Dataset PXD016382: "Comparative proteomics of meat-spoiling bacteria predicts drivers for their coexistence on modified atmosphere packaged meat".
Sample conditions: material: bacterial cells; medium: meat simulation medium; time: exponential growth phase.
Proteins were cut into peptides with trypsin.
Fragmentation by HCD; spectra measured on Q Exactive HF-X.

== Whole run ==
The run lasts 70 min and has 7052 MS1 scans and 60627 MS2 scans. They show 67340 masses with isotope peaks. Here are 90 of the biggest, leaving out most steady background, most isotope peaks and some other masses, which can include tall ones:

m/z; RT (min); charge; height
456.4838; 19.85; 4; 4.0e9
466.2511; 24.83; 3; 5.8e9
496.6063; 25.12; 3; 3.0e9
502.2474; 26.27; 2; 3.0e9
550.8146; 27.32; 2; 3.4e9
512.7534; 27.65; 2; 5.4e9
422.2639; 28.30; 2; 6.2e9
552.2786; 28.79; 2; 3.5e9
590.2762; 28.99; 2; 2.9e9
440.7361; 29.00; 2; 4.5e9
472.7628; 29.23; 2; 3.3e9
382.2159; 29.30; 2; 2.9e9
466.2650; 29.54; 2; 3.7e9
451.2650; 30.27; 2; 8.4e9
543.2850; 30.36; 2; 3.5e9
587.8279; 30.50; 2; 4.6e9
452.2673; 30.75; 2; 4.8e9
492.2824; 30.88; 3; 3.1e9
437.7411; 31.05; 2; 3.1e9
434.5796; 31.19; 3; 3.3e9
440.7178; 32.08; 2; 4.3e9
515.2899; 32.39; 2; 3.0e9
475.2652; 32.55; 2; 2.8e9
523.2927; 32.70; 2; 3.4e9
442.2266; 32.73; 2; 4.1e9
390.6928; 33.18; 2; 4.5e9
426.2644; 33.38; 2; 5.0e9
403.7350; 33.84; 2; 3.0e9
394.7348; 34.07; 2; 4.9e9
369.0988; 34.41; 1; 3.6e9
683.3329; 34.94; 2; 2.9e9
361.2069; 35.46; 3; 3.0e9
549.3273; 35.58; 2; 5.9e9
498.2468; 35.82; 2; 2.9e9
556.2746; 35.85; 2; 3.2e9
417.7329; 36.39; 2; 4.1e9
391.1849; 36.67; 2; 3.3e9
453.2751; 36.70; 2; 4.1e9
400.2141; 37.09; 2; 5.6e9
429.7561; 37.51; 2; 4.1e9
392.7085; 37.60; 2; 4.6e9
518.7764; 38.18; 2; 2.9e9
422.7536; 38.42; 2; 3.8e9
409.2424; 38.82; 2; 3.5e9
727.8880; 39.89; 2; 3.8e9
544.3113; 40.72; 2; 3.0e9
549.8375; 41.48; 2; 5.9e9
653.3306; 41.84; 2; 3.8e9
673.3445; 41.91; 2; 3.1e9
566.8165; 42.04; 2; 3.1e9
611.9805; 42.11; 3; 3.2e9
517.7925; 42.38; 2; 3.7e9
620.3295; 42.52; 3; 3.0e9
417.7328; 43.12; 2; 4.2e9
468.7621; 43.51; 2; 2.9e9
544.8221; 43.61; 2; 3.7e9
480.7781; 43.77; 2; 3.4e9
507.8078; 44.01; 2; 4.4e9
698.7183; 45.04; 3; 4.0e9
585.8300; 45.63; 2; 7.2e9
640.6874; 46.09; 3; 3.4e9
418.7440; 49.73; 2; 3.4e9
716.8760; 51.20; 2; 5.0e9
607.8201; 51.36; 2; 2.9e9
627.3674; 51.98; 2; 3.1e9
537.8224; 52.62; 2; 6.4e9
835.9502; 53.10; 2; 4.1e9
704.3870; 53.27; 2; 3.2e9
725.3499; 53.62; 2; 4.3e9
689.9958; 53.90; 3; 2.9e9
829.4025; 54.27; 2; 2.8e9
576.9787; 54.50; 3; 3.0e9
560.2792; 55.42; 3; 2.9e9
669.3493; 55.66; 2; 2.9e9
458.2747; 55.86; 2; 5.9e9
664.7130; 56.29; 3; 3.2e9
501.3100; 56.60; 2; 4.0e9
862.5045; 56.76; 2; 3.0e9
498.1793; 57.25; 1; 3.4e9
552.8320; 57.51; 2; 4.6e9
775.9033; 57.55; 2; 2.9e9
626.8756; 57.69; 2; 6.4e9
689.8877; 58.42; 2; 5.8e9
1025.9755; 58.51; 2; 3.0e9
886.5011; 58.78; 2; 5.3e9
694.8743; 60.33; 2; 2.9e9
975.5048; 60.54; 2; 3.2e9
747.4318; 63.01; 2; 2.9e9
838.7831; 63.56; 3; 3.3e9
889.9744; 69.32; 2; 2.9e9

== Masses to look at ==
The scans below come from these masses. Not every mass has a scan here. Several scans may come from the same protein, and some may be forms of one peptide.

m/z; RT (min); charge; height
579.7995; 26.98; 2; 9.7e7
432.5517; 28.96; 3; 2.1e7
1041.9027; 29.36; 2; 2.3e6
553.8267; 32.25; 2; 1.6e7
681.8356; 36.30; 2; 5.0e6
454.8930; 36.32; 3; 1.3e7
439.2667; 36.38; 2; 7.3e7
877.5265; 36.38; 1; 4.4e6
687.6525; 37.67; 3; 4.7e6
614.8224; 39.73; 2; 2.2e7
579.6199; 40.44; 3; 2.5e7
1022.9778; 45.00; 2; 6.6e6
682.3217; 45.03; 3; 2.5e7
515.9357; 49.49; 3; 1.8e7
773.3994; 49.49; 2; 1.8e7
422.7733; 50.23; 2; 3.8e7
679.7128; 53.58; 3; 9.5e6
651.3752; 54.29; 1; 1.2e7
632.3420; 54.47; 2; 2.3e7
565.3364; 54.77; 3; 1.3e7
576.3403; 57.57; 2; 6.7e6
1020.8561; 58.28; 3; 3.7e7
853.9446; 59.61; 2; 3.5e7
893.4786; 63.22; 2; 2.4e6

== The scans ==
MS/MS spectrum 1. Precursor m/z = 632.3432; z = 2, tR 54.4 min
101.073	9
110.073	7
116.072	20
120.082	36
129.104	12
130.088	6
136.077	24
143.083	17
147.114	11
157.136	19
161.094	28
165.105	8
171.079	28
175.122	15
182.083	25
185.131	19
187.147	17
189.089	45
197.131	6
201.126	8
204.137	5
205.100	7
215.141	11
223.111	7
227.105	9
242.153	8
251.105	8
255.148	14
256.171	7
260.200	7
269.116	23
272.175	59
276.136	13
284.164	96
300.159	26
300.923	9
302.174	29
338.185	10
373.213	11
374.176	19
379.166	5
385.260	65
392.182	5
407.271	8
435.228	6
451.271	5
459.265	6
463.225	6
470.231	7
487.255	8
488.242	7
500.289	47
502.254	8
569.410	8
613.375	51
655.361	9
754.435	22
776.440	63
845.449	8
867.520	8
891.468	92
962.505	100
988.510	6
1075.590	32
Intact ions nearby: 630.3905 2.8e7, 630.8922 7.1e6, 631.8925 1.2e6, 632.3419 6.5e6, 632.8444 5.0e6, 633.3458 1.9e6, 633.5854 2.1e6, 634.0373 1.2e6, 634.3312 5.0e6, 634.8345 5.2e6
What each peak is: 136.077 immonium Y, 157.136 int. LA-CO, 161.094 a2, 171.079 b2-H2O, 175.122 y1, 185.131 int. LA, 187.147 int. TL-CO, 189.089 b2, 197.131 int. TL-H2O, 215.141 int. TL, 255.148 y2-NH3, 272.175 y2, 284.164 b3-H2O, 300.159 int. LAD, 302.174 b3, 373.213 b4, 385.260 y3, 463.225 int. LADY, 470.231 b5-H2O, 488.242 b5, 500.289 y4, 613.375 y5, 776.440 y6, 891.468 y7, 962.505 y8, 1075.590 y9
Top hit: STLADYIDIPR
Confidence: 99%
Other contenders: none found
From: Pseudouridine synthase (KII88_04040, A0AB35FYQ6)

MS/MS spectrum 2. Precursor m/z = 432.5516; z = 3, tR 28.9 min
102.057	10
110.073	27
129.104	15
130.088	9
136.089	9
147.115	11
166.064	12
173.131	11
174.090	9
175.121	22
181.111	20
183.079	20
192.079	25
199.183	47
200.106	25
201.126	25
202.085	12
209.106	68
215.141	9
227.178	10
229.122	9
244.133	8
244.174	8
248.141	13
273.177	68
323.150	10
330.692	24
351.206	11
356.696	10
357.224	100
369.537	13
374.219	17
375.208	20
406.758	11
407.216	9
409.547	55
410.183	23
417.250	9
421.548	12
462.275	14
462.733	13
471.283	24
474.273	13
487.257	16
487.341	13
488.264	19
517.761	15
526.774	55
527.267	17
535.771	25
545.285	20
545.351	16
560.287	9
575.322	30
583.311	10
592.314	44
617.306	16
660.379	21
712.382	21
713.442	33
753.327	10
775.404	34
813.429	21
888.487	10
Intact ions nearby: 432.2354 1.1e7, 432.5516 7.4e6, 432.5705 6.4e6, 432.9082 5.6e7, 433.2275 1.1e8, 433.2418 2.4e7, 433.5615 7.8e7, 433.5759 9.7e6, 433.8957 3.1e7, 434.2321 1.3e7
What each peak is: 102.057 immonium E, 110.073 immonium H, 130.088 y1-NH3, 147.115 y1, 244.133 y4²⁺, 487.257 y4
Top hit: LNHDLTDPENK
Confidence: 60%
Other contenders: none found
From: Pseudouridine synthase (KII88_04040, A0AB35FYQ6), if the peptide is right

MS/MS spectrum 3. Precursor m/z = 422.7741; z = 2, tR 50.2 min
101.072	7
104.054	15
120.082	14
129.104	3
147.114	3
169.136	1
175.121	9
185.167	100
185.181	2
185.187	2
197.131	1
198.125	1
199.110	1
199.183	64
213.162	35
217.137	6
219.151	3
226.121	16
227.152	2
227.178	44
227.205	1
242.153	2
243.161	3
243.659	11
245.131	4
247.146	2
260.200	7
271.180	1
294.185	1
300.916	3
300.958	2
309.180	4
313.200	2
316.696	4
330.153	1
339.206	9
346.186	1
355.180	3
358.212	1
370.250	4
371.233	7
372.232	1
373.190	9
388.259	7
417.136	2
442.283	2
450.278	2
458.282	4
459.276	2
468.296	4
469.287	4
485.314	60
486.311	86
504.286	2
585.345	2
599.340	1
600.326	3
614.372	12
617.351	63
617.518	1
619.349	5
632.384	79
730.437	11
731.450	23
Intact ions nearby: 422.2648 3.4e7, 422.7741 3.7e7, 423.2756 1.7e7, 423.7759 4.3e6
What each peak is: 101.072 immonium Q, 120.082 immonium F, 129.104 y1-H2O, 147.114 y1, 185.167 a2, 198.125 int. PQ-CO, 213.162 b2, 217.137 int. FP-CO, 219.151 int. VF-CO, 226.121 int. PQ, 242.153 int. QL, 243.161 y4²⁺, 245.131 int. FP, 247.146 int. VF, 260.200 y2, 316.696 y5²⁺, 339.206 int. PQL, 370.250 y3-H2O, 371.233 y3-NH3, 373.190 int. FPQ, 388.259 y3, 485.314 y4, 585.345 b5, 632.384 y5, 731.450 y6
Top hit: IVFPQLK
Confidence: 99%
Other contenders: none found
From: Ribosomal RNA small subunit methyltransferase G (rsmG, A0AB35FXS2)

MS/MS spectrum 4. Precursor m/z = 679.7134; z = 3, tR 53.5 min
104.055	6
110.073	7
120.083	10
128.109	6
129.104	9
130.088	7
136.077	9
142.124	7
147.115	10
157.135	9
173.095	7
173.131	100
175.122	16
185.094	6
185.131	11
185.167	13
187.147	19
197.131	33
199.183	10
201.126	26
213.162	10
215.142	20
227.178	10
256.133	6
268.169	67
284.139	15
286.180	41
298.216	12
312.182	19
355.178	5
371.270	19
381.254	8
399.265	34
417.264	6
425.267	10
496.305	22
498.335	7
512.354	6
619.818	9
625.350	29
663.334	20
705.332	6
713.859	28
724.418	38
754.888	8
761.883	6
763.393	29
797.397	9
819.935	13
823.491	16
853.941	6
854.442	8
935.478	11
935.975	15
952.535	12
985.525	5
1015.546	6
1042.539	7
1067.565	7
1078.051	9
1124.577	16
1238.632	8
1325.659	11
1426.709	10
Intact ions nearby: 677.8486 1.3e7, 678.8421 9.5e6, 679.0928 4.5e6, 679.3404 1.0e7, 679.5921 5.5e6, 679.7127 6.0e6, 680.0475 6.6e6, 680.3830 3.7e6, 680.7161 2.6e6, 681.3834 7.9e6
What each peak is: 110.073 immonium H, 157.135 int. AL-CO, 173.095 int. TA, 173.131 int. VT-CO, 175.122 y1, 185.131 int. AL, 185.167 int. IV-CO, 187.147 a2, 197.131 b2-H2O, 199.183 int. LI-CO, 201.126 int. VT, 213.162 int. IV, 215.142 b2, 227.178 int. LI, 268.169 b3-H2O, 286.180 b3, 298.216 int. ALI, 312.182 y2, 371.270 a4, 381.254 b4-H2O, 399.265 b4, 425.267 y3, 496.305 y4, 512.354 b5, 619.818 y11²⁺, 625.350 y5, 663.334 y12²⁺, 713.859 y13²⁺, 724.418 y6, 754.888 y14-NH3²⁺, 763.393 y14²⁺, 819.935 y15²⁺, 823.491 y7, 952.535 y8, 1067.565 y9, 1124.577 y10, 1238.632 y11, 1325.659 y12, 1426.709 y13
Top hit: LTALIVTSNGDEVVEALHR
Confidence: 99%
Other contenders: none found
From: YitT family protein (KII88_01005, A0AB35FX94)

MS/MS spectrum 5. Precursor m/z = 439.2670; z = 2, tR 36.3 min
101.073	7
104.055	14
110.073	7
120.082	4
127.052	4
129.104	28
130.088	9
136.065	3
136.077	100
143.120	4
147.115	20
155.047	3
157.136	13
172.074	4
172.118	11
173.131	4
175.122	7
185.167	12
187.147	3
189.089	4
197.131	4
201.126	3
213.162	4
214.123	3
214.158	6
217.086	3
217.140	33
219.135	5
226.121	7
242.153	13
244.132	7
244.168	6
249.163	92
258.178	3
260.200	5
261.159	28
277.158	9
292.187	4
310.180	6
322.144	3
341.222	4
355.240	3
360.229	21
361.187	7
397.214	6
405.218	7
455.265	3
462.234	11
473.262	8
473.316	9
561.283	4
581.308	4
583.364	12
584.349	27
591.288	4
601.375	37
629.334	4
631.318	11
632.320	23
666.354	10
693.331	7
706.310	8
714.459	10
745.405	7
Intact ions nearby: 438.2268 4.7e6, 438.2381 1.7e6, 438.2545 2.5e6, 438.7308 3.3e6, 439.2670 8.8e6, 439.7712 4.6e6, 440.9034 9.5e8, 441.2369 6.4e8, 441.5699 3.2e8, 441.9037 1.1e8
What each peak is: 101.073 immonium Q, 129.104 y1-H2O, 130.088 y1-NH3, 136.077 immonium Y, 147.115 y1, 185.167 int. IV-CO, 213.162 int. IV, 214.123 int. VN, 214.158 int. IQ-CO, 242.153 int. IQ, 244.132 y2-NH3, 249.163 a2, 261.159 y2, 277.158 b2, 341.222 int. QIV, 355.240 int. IQI, 360.229 y3, 405.218 b3, 455.265 int. QIVN, 473.316 y4, 584.349 y5-NH3, 601.375 y5, 714.459 y6
Top hit: YIQIVNK
Confidence: 99%
Other contenders: none found
From: Ribosomal RNA small subunit methyltransferase G (rsmG, A0AB35FXS2)

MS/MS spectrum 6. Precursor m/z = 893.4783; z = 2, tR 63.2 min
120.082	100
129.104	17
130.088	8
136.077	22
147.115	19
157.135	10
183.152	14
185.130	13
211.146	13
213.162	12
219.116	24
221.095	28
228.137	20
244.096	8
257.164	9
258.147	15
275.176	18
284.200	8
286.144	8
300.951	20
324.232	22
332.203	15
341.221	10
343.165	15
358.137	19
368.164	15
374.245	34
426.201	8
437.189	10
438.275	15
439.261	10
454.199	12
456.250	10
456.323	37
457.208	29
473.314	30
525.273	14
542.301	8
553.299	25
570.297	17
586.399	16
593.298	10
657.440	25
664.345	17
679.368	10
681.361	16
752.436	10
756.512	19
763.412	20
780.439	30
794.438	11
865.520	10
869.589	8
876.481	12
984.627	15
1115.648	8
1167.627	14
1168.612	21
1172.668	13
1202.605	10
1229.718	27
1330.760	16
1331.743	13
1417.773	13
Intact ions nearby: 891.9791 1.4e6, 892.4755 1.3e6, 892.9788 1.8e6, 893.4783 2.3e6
What each peak is: 120.082 immonium F, 129.104 y1-H2O, 130.088 y1-NH3, 136.077 immonium Y, 147.115 y1, 221.095 b2, 257.164 y2-H2O, 258.147 y2-NH3, 275.176 y2, 284.200 int. IVA, 368.164 b3, 374.245 y3, 437.189 b4-H2O, 473.314 y4, 586.399 y5, 657.440 y6, 756.512 y7, 869.589 y8, 984.627 y9, 1115.648 y10, 1172.668 y11, 1229.718 y12, 1330.760 y13, 1417.773 y14
Top hit: YGFSTGGMDIVALVVQK via the M+1 peak
Confidence: 99%
Other contenders: none found
From: YitT family protein (KII88_01005, A0AB35FX94)

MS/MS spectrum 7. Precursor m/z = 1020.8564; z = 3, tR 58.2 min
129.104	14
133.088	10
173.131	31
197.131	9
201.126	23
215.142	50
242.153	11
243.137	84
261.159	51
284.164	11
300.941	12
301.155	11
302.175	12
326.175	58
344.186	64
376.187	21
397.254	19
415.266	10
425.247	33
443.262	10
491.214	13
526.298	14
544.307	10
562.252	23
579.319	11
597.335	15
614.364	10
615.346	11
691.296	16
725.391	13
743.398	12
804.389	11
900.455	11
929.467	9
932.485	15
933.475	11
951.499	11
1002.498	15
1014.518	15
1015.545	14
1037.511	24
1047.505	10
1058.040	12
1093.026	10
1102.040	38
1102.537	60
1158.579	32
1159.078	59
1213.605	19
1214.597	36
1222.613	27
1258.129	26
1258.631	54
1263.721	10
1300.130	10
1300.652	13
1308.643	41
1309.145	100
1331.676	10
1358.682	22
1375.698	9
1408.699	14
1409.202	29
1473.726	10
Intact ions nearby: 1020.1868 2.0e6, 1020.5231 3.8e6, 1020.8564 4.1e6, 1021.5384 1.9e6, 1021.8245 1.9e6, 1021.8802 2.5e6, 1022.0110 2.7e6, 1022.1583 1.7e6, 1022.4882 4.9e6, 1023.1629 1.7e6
What each peak is: 129.104 y1-H2O, 173.131 int. TV-CO, 201.126 int. TV, 215.142 a2, 242.153 int. QI, 243.137 b2, 261.159 y2, 284.164 int. TVT-H2O, 301.155 int. TAQ, 302.175 int. TVT, 326.175 b3-H2O, 344.186 b3, 376.187 y3, 425.247 b4-H2O, 443.262 b4, 491.214 y4, 526.298 b5-H2O, 544.307 b5, 562.252 y5, 597.335 b6-H2O, 615.346 b6, 691.296 y6, 725.391 b7-H2O, 743.398 b7, 804.389 y7, 932.485 y8, 1014.518 p-NH3³⁺, 1037.511 y18²⁺, 1047.505 y9, 1093.026 y19-H2O²⁺, 1102.040 y19²⁺, 1102.537 y19²⁺ 13C, 1158.579 y20²⁺, 1159.078 y20²⁺ 13C, 1213.605 y21-H2O²⁺, 1222.613 y21²⁺, 1258.129 y22²⁺, 1258.631 y22²⁺ 13C, 1300.130 y23-NH3²⁺, 1308.643 y23²⁺, 1309.145 y23²⁺ 13C, 1358.682 y12-NH3, 1375.698 y12, 1408.699 y25²⁺, 1409.202 y25²⁺ 13C
Top hit: LETVTAQIEAEQQLESQLDKLEADDNK via the M+2 peak
Confidence: 99%
Other contenders: none found
From: YitT family protein (KII88_01005, A0AB35FX94)

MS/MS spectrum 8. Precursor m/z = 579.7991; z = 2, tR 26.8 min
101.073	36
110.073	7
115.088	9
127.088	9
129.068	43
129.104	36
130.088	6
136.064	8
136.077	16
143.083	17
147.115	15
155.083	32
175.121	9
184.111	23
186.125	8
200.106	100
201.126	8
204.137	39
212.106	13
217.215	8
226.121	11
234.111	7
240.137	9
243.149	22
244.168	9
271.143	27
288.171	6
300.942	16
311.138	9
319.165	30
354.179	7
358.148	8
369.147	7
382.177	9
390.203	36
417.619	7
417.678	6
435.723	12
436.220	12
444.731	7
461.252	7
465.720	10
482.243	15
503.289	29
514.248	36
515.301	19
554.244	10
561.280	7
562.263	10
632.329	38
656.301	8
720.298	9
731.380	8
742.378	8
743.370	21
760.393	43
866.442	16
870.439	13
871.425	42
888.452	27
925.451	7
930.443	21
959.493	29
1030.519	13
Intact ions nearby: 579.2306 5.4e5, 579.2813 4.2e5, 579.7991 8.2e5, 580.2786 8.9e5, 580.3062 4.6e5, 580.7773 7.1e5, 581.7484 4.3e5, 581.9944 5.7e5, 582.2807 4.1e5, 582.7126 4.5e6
What each peak is: 101.073 a2, 115.088 int. AA-CO, 129.068 b2, 129.104 y1-H2O, 130.088 y1-NH3, 143.083 int. AA, 147.115 y1, 186.125 y2-H2O, 200.106 b3, 204.137 y2, 243.149 a4, 271.143 b4, 319.165 y3, 382.177 b5-NH3, 390.203 y4, 435.723 y8-H2O²⁺, 436.220 y8-NH3²⁺, 444.731 y8²⁺, 503.289 y5, 632.329 y6, 742.378 y7-H2O, 743.370 y7-NH3, 760.393 y7, 870.439 y8-H2O, 871.425 y8-NH3, 888.452 y8, 959.493 y9
Top hit: GAAAQQELADGK
Confidence: 99%
Other contenders: none found
From: Ribosomal RNA small subunit methyltransferase G (rsmG, A0AB35FXS2)

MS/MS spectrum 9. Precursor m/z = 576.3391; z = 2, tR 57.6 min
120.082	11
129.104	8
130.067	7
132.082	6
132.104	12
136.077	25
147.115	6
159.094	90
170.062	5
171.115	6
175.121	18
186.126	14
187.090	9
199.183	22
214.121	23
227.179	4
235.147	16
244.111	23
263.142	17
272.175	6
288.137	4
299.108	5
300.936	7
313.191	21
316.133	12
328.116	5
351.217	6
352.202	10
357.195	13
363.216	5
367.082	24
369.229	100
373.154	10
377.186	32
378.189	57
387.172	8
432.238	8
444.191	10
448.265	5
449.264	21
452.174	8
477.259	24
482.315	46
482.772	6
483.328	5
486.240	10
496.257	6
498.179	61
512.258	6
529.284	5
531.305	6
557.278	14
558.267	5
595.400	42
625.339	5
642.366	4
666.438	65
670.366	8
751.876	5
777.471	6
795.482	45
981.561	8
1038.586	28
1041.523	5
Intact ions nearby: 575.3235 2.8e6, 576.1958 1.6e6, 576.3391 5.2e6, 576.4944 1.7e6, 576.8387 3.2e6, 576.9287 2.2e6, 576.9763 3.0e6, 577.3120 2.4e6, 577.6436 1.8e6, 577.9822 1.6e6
What each peak is: 159.094 immonium W, 171.115 b2, 175.121 y1, 199.183 int. LL-CO, 227.179 int. LL, 244.111 int. GW, 272.175 y2, 288.137 int. WE-CO, 316.133 int. WE, 351.217 y3-H2O, 352.202 y3-NH3, 357.195 b3, 369.229 y3, 373.154 int. GWE, 387.172 int. WEA, 444.191 int. GWEA, 482.315 y4, 482.772 y8-NH3²⁺, 486.240 b4, 529.284 a5, 557.278 b5, 595.400 y5, 642.366 a6, 666.438 y6, 670.366 b6, 777.471 y7-H2O, 795.482 y7, 981.561 y8, 1038.586 y9
Top hit: IGWEALLPPR
Confidence: 90%
Other contenders: IGWEAILPPR (prob. 5%)
From: DUF1440 domain-containing protein (KIJ07_00785, A0ABS7V0S3)

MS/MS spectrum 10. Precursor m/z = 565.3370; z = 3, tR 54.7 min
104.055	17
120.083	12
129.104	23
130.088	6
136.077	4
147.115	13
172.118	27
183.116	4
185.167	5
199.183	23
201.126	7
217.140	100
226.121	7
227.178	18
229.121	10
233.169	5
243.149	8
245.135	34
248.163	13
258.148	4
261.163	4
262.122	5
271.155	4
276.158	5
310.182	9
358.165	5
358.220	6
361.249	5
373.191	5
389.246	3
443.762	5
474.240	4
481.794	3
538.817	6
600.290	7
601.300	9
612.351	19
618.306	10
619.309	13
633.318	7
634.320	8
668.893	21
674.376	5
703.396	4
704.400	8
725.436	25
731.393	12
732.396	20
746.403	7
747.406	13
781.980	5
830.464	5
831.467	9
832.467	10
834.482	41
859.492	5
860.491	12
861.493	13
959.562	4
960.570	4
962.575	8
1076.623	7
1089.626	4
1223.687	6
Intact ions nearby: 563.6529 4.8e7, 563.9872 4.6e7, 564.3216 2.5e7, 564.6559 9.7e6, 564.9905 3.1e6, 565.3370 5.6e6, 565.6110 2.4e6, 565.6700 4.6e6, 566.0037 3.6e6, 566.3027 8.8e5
What each peak is: 104.055 immonium M, 120.083 immonium F, 129.104 y1-H2O, 130.088 y1-NH3, 136.077 immonium Y, 147.115 y1, 199.183 int. II-CO, 217.140 a2, 227.178 int. II, 233.169 int. LF-CO, 243.149 int. NK, 245.135 b2, 248.163 y2, 261.163 int. LF, 262.122 int. FN, 358.220 b3, 361.249 y3, 474.240 int. PYNV, 481.794 y8²⁺, 538.817 y9²⁺, 612.351 y10²⁺, 668.893 y11²⁺, 725.436 y12²⁺, 781.980 y13²⁺, 834.482 y7, 962.575 y8, 1076.623 y9, 1223.687 y10
Top hit: MIILFNKPYNVLTK
Confidence: 99%
Other contenders: none found
From: Pseudouridine synthase (KII88_04040, A0AB35FYQ6)

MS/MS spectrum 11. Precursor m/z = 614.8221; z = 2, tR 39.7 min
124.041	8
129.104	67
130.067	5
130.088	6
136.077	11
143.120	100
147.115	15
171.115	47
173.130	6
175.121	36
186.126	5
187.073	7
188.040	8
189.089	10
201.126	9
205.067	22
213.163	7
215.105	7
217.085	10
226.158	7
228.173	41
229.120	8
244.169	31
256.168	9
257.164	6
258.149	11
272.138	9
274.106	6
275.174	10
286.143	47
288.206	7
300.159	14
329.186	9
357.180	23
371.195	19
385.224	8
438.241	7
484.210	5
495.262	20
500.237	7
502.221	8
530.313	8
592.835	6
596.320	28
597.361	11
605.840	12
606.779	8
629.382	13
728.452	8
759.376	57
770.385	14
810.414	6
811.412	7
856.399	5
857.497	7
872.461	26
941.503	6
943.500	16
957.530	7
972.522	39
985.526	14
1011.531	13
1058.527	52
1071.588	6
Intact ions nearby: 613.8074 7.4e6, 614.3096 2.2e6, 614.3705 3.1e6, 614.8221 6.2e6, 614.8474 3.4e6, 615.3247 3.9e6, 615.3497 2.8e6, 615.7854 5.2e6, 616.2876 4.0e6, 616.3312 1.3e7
What each peak is: 129.104 y1-H2O, 130.088 y1-NH3, 136.077 immonium Y, 143.120 a2, 147.115 y1, 171.115 b2, 187.073 int. DA, 215.105 int. VD, 257.164 y2-H2O, 258.149 a3, 275.174 y2, 286.143 b3, 300.159 int. DAL, 329.186 a4, 357.180 b4, 438.241 y3, 495.262 y4, 759.376 y6, 872.461 y7, 943.500 y8, 1058.527 y9
Top hit: AVDALYTGYQK
Confidence: 99%
Other contenders: none found
From: YitT family protein (KII88_01005, A0AB35FX94)

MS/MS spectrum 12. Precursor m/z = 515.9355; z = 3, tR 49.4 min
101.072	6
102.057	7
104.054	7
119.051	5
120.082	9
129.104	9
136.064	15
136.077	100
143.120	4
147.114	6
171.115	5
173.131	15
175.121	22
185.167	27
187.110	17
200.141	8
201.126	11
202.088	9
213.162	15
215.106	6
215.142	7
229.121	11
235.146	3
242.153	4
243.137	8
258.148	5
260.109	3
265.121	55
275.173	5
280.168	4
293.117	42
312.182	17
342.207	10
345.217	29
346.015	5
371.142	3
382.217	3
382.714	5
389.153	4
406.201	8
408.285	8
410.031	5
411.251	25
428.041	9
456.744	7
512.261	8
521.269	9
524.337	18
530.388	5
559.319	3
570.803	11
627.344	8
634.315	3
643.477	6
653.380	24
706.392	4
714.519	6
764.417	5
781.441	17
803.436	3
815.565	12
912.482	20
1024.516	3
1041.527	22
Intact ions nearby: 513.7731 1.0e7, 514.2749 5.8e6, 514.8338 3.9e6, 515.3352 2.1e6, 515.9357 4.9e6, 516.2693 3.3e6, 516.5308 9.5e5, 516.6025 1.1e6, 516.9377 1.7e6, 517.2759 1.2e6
What each peak is: 101.072 immonium Q, 102.057 immonium E, 104.054 immonium M, 136.077 immonium Y, 175.121 y1, 185.167 int. LV-CO, 201.126 int. VE-CO, 213.162 int. LV, 215.142 int. EL-CO, 229.121 int. VE, 243.137 int. EL, 260.109 int. MQ, 265.121 a2, 293.117 b2, 312.182 y2, 342.207 int. ELV, 371.142 int. EMQ-H2O, 382.217 y6-H2O²⁺, 382.714 y6-NH3²⁺, 389.153 int. EMQ, 406.201 b3, 411.251 y3, 456.744 y7²⁺, 512.261 y8-H2O²⁺, 521.269 y8²⁺, 524.337 y4, 570.803 y9²⁺, 627.344 y10²⁺, 634.315 b5, 653.380 y5, 764.417 y6-NH3, 781.441 y6, 912.482 y7, 1041.527 y8
Top hit: YELVEMQEIVHR
Confidence: 99%
Other contenders: none found
From: YitT family protein (KII88_01005, A0AB35FX94)

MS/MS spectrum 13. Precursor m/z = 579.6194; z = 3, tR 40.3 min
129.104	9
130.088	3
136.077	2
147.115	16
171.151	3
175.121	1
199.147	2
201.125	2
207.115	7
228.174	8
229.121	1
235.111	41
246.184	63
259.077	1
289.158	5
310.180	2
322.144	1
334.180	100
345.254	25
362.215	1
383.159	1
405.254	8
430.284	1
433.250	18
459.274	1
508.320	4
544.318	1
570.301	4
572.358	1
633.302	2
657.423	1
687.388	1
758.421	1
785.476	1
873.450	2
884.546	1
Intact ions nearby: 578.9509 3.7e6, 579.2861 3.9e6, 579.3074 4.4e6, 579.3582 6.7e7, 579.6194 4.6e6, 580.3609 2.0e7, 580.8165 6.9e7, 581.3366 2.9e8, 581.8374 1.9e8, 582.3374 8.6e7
What each peak is: nothing assigned
Top hit: no reliable match

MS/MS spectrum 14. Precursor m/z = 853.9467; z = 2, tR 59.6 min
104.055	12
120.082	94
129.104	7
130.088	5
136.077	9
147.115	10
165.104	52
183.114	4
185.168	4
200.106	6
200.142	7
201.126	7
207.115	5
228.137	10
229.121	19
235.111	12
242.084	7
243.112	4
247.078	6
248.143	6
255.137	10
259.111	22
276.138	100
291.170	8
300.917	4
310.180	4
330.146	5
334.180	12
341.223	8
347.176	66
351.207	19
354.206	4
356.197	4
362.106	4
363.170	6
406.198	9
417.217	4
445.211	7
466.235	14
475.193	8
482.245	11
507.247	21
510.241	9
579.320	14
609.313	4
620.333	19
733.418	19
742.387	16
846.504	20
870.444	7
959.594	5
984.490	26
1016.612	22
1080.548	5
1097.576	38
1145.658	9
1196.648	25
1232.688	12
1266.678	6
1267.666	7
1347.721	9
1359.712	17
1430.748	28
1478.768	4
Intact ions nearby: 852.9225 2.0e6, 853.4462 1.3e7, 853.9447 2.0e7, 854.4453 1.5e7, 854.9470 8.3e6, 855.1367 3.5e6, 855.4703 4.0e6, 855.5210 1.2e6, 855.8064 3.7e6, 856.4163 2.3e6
What each peak is: 104.055 immonium M, 129.104 y1-H2O, 130.088 y1-NH3, 147.115 y1, 201.126 a2, 229.121 b2, 291.170 y3, 362.106 int. DMD, 406.198 y4, 475.193 b4, 507.247 y5, 620.333 y6, 733.418 y7, 846.504 y8, 959.594 y9, 1016.612 y10, 1145.658 y11, 1232.688 y12, 1347.721 y13, 1478.768 y14
Top hit: LDMDSEGLLLLTDSGK
Confidence: 90%
Other contenders: none found
From: Pseudouridine synthase (KII88_04040, A0AB35FYQ6)
Likely co-fragmented peptide: FQAYVLNQYLDGFK [z=2] - 276.138 b2, 347.176 b3, 351.207 y3, 466.235 y4, 510.241 b4, 579.320 y5, 609.313 b5, 742.387 y6, 870.444 y7, 984.490 y8, 1097.576 y9, 1196.648 y10, 1359.712 y11, 1430.748 y12

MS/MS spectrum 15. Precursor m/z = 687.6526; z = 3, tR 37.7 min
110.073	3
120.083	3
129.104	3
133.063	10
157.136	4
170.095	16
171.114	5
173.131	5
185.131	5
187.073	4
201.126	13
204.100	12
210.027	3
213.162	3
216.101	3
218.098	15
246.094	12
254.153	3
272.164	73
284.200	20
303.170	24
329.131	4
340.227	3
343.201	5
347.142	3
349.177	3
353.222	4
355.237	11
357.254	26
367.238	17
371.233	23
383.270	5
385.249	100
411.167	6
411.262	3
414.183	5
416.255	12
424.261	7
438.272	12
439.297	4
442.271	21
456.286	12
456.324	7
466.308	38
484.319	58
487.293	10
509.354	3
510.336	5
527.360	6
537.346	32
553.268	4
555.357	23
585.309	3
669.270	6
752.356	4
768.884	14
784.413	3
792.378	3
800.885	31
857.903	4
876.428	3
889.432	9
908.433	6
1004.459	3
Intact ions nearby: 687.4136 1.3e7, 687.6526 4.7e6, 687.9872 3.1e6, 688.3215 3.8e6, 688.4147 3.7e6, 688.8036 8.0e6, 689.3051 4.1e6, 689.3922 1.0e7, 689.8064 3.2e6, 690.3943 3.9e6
What each peak is: 110.073 immonium H, 120.083 immonium F, 129.104 y1-H2O, 218.098 a2, 246.094 b2, 329.131 b3-H2O, 347.142 b3, 349.177 y3, 553.268 y5, 752.356 y13²⁺, 768.884 y14-CH4SO²⁺, 792.378 y14-NH3²⁺, 800.885 y14²⁺, 857.903 y15²⁺, 876.428 y16-CH4SO²⁺, 908.433 y16²⁺
Top hit: NMTNPPQHM(ox)AEQLGFSDK
Confidence: 90%
Other contenders: none found
From: DUF1440 domain-containing protein (KIJ07_00785, A0ABS7V0S3)

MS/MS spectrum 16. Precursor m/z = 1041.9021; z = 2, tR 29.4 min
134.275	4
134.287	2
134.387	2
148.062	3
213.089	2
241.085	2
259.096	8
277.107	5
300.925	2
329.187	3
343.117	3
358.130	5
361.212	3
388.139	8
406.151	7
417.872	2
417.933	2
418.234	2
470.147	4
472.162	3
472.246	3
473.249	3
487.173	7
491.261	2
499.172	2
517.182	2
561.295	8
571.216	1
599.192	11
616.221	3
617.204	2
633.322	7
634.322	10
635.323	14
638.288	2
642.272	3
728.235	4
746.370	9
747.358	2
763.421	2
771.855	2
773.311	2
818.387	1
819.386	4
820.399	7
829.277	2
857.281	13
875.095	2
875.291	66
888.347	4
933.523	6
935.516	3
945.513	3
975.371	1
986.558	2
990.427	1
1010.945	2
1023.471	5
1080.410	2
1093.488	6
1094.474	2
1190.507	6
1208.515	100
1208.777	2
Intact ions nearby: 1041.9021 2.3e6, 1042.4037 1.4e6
What each peak is: nothing assigned
Top hit: no peptide assigned

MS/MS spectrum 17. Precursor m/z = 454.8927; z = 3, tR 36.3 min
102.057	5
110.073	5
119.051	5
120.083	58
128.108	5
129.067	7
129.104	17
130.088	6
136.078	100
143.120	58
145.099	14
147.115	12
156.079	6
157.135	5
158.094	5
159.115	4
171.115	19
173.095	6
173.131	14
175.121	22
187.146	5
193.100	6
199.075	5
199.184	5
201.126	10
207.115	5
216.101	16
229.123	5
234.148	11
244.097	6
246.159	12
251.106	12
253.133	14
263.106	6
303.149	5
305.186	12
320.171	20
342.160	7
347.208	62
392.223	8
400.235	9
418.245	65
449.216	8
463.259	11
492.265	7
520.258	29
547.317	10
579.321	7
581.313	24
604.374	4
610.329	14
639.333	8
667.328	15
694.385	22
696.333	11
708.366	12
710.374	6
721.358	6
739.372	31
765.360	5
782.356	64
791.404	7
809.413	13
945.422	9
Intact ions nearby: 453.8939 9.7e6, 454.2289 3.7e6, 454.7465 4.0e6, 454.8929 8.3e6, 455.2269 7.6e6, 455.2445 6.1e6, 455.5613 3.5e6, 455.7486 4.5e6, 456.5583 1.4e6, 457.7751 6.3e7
What each peak is: 102.057 immonium E, 120.083 immonium F, 136.078 immonium Y, 145.099 int. AT-CO, 158.094 y1-NH3, 173.095 int. AT, 175.121 y1, 246.159 y2, 263.106 int. FD, 303.149 b2-NH3, 320.171 b2, 347.208 y3, 400.235 y4-H2O, 418.245 y4, 449.216 b3, 492.265 a4, 520.258 b4, 581.313 y5, 639.333 a5, 667.328 b5, 696.333 y6, 782.356 b6, 945.422 b7
Top hit: YREAFDYATAR
Confidence: 99%
Other contenders: none found
From: Ribosomal RNA small subunit methyltransferase G (rsmG, A0AB35FXS2)

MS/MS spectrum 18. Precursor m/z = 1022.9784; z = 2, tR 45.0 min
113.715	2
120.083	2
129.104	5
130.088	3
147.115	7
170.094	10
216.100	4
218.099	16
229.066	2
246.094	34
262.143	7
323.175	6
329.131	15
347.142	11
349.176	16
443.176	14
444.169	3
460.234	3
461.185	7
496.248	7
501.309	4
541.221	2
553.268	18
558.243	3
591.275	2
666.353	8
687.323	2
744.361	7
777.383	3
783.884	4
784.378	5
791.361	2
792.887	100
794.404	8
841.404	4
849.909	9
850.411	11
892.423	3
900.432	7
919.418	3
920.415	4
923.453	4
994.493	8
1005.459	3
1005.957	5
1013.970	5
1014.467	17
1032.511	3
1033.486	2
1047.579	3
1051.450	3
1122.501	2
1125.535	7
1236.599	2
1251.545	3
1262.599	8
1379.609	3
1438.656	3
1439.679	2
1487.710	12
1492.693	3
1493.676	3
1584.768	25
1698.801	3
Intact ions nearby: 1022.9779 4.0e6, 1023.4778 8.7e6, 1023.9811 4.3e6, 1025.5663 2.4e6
Relative to scan 15, the neutral mass is about 15.99 Da lighter. Recurring here: that scan's b2, b3, y3 and y5. Moved by the same mass, divided by the ion's charge: that scan's y13²⁺ to 744.361, y14²⁺ to 792.887, y15²⁺ to 849.909, y16²⁺ to 900.432.
What each peak is: 120.083 immonium F, 129.104 y1-H2O, 130.088 y1-NH3, 147.115 y1, 216.100 int. TN, 218.099 a2, 229.066 b2-NH3, 246.094 b2, 262.143 y2, 323.175 int. PPQ, 329.131 b3-H2O, 347.142 b3, 349.176 y3, 443.176 b4-H2O, 460.234 int. PPQH, 461.185 b4, 496.248 y4, 541.221 b5-NH3, 553.268 y5, 558.243 b5, 591.275 int. PPQHM, 666.353 y6, 687.323 y12-NH3²⁺, 744.361 y13²⁺, 777.383 y7-NH3, 783.884 y14-H2O²⁺, 784.378 y14-NH3²⁺, 792.887 y14²⁺, 841.404 y15-NH3²⁺, 849.909 y15²⁺, 850.411 y15²⁺ 13C, 892.423 a8, 900.432 y16²⁺, 920.415 b8, 923.453 y8, 994.493 y9, 1013.970 p-H2O²⁺, 1014.467 p-NH3²⁺, 1051.450 b9, 1122.501 b10, 1125.535 y10, 1251.545 b11, 1262.599 y11, 1379.609 b12, 1487.710 y13, 1492.693 b13, 1584.768 y14, 1698.801 y15
Top hit: NMTNPPQHMAEQLGFSDK
Confidence: 99%
Other contenders: none found
From: DUF1440 domain-containing protein (KIJ07_00785, A0ABS7V0S3)

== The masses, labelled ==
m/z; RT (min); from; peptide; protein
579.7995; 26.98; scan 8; GAAAQQELADGK; rsmG
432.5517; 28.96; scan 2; LNHDLTDPENK (uncertain); Pseudouridine synthase (A0AB35FYQ6), if the peptide is right
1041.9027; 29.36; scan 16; unknown; -
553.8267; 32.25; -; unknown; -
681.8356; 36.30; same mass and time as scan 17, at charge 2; YREAFDYATAR; rsmG
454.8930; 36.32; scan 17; YREAFDYATAR; rsmG
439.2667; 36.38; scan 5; YIQIVNK; rsmG
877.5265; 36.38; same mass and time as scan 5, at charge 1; YIQIVNK; rsmG
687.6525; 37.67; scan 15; NMTNPPQHM(ox)AEQLGFSDK; DUF1440 domain-containing protein (A0ABS7V0S3)
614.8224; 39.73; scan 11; AVDALYTGYQK; YitT family protein (A0AB35FX94)
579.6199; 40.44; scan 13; unknown; -
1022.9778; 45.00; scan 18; NMTNPPQHMAEQLGFSDK; DUF1440 domain-containing protein (A0ABS7V0S3)
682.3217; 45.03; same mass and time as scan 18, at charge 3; NMTNPPQHMAEQLGFSDK; DUF1440 domain-containing protein (A0ABS7V0S3)
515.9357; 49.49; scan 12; YELVEMQEIVHR; YitT family protein (A0AB35FX94)
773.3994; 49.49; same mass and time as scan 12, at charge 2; YELVEMQEIVHR; YitT family protein (A0AB35FX94)
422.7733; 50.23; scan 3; IVFPQLK; rsmG
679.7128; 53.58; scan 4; LTALIVTSNGDEVVEALHR; YitT family protein (A0AB35FX94)
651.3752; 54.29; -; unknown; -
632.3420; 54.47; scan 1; STLADYIDIPR; Pseudouridine synthase (A0AB35FYQ6)
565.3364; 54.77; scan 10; MIILFNKPYNVLTK; Pseudouridine synthase (A0AB35FYQ6)
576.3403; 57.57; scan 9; IGWEALLPPR; DUF1440 domain-containing protein (A0ABS7V0S3)
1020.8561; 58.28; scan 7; LETVTAQIEAEQQLESQLDKLEADDNK via the M+2 peak; YitT family protein (A0AB35FX94)
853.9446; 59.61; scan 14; LDMDSEGLLLLTDSGK; Pseudouridine synthase (A0AB35FYQ6)
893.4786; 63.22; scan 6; YGFSTGGMDIVALVVQK via the M+1 peak; YitT family protein (A0AB35FX94)

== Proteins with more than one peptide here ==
- Scans 1, 10 and 14: 3 peptides of Pseudouridine synthase (KII88_04040, A0AB35FYQ6). These scans cover residues 1-14, 22-32 and 39-54 of its 177 residues. Scan 2 may belong here too.
- Scans 3, 5, 8 and 17: 4 peptides of Ribosomal RNA small subunit methyltransferase G (rsmG, A0AB35FXS2). These scans cover residues 91-97, 139-149, 176-187 and 212-218 of its 239 residues.
- Scans 4, 6, 7, 11 and 12: 5 peptides of YitT family protein (KII88_01005, A0AB35FX94). These scans cover residues 135-151, 194-223, 253-264 and 301-327 of its 327 residues.
- Scans 9, 15 and 18: 2 peptides of DUF1440 domain-containing protein (KIJ07_00785, A0ABS7V0S3). These scans cover residues 34-43 and 48-65 of its 179 residues.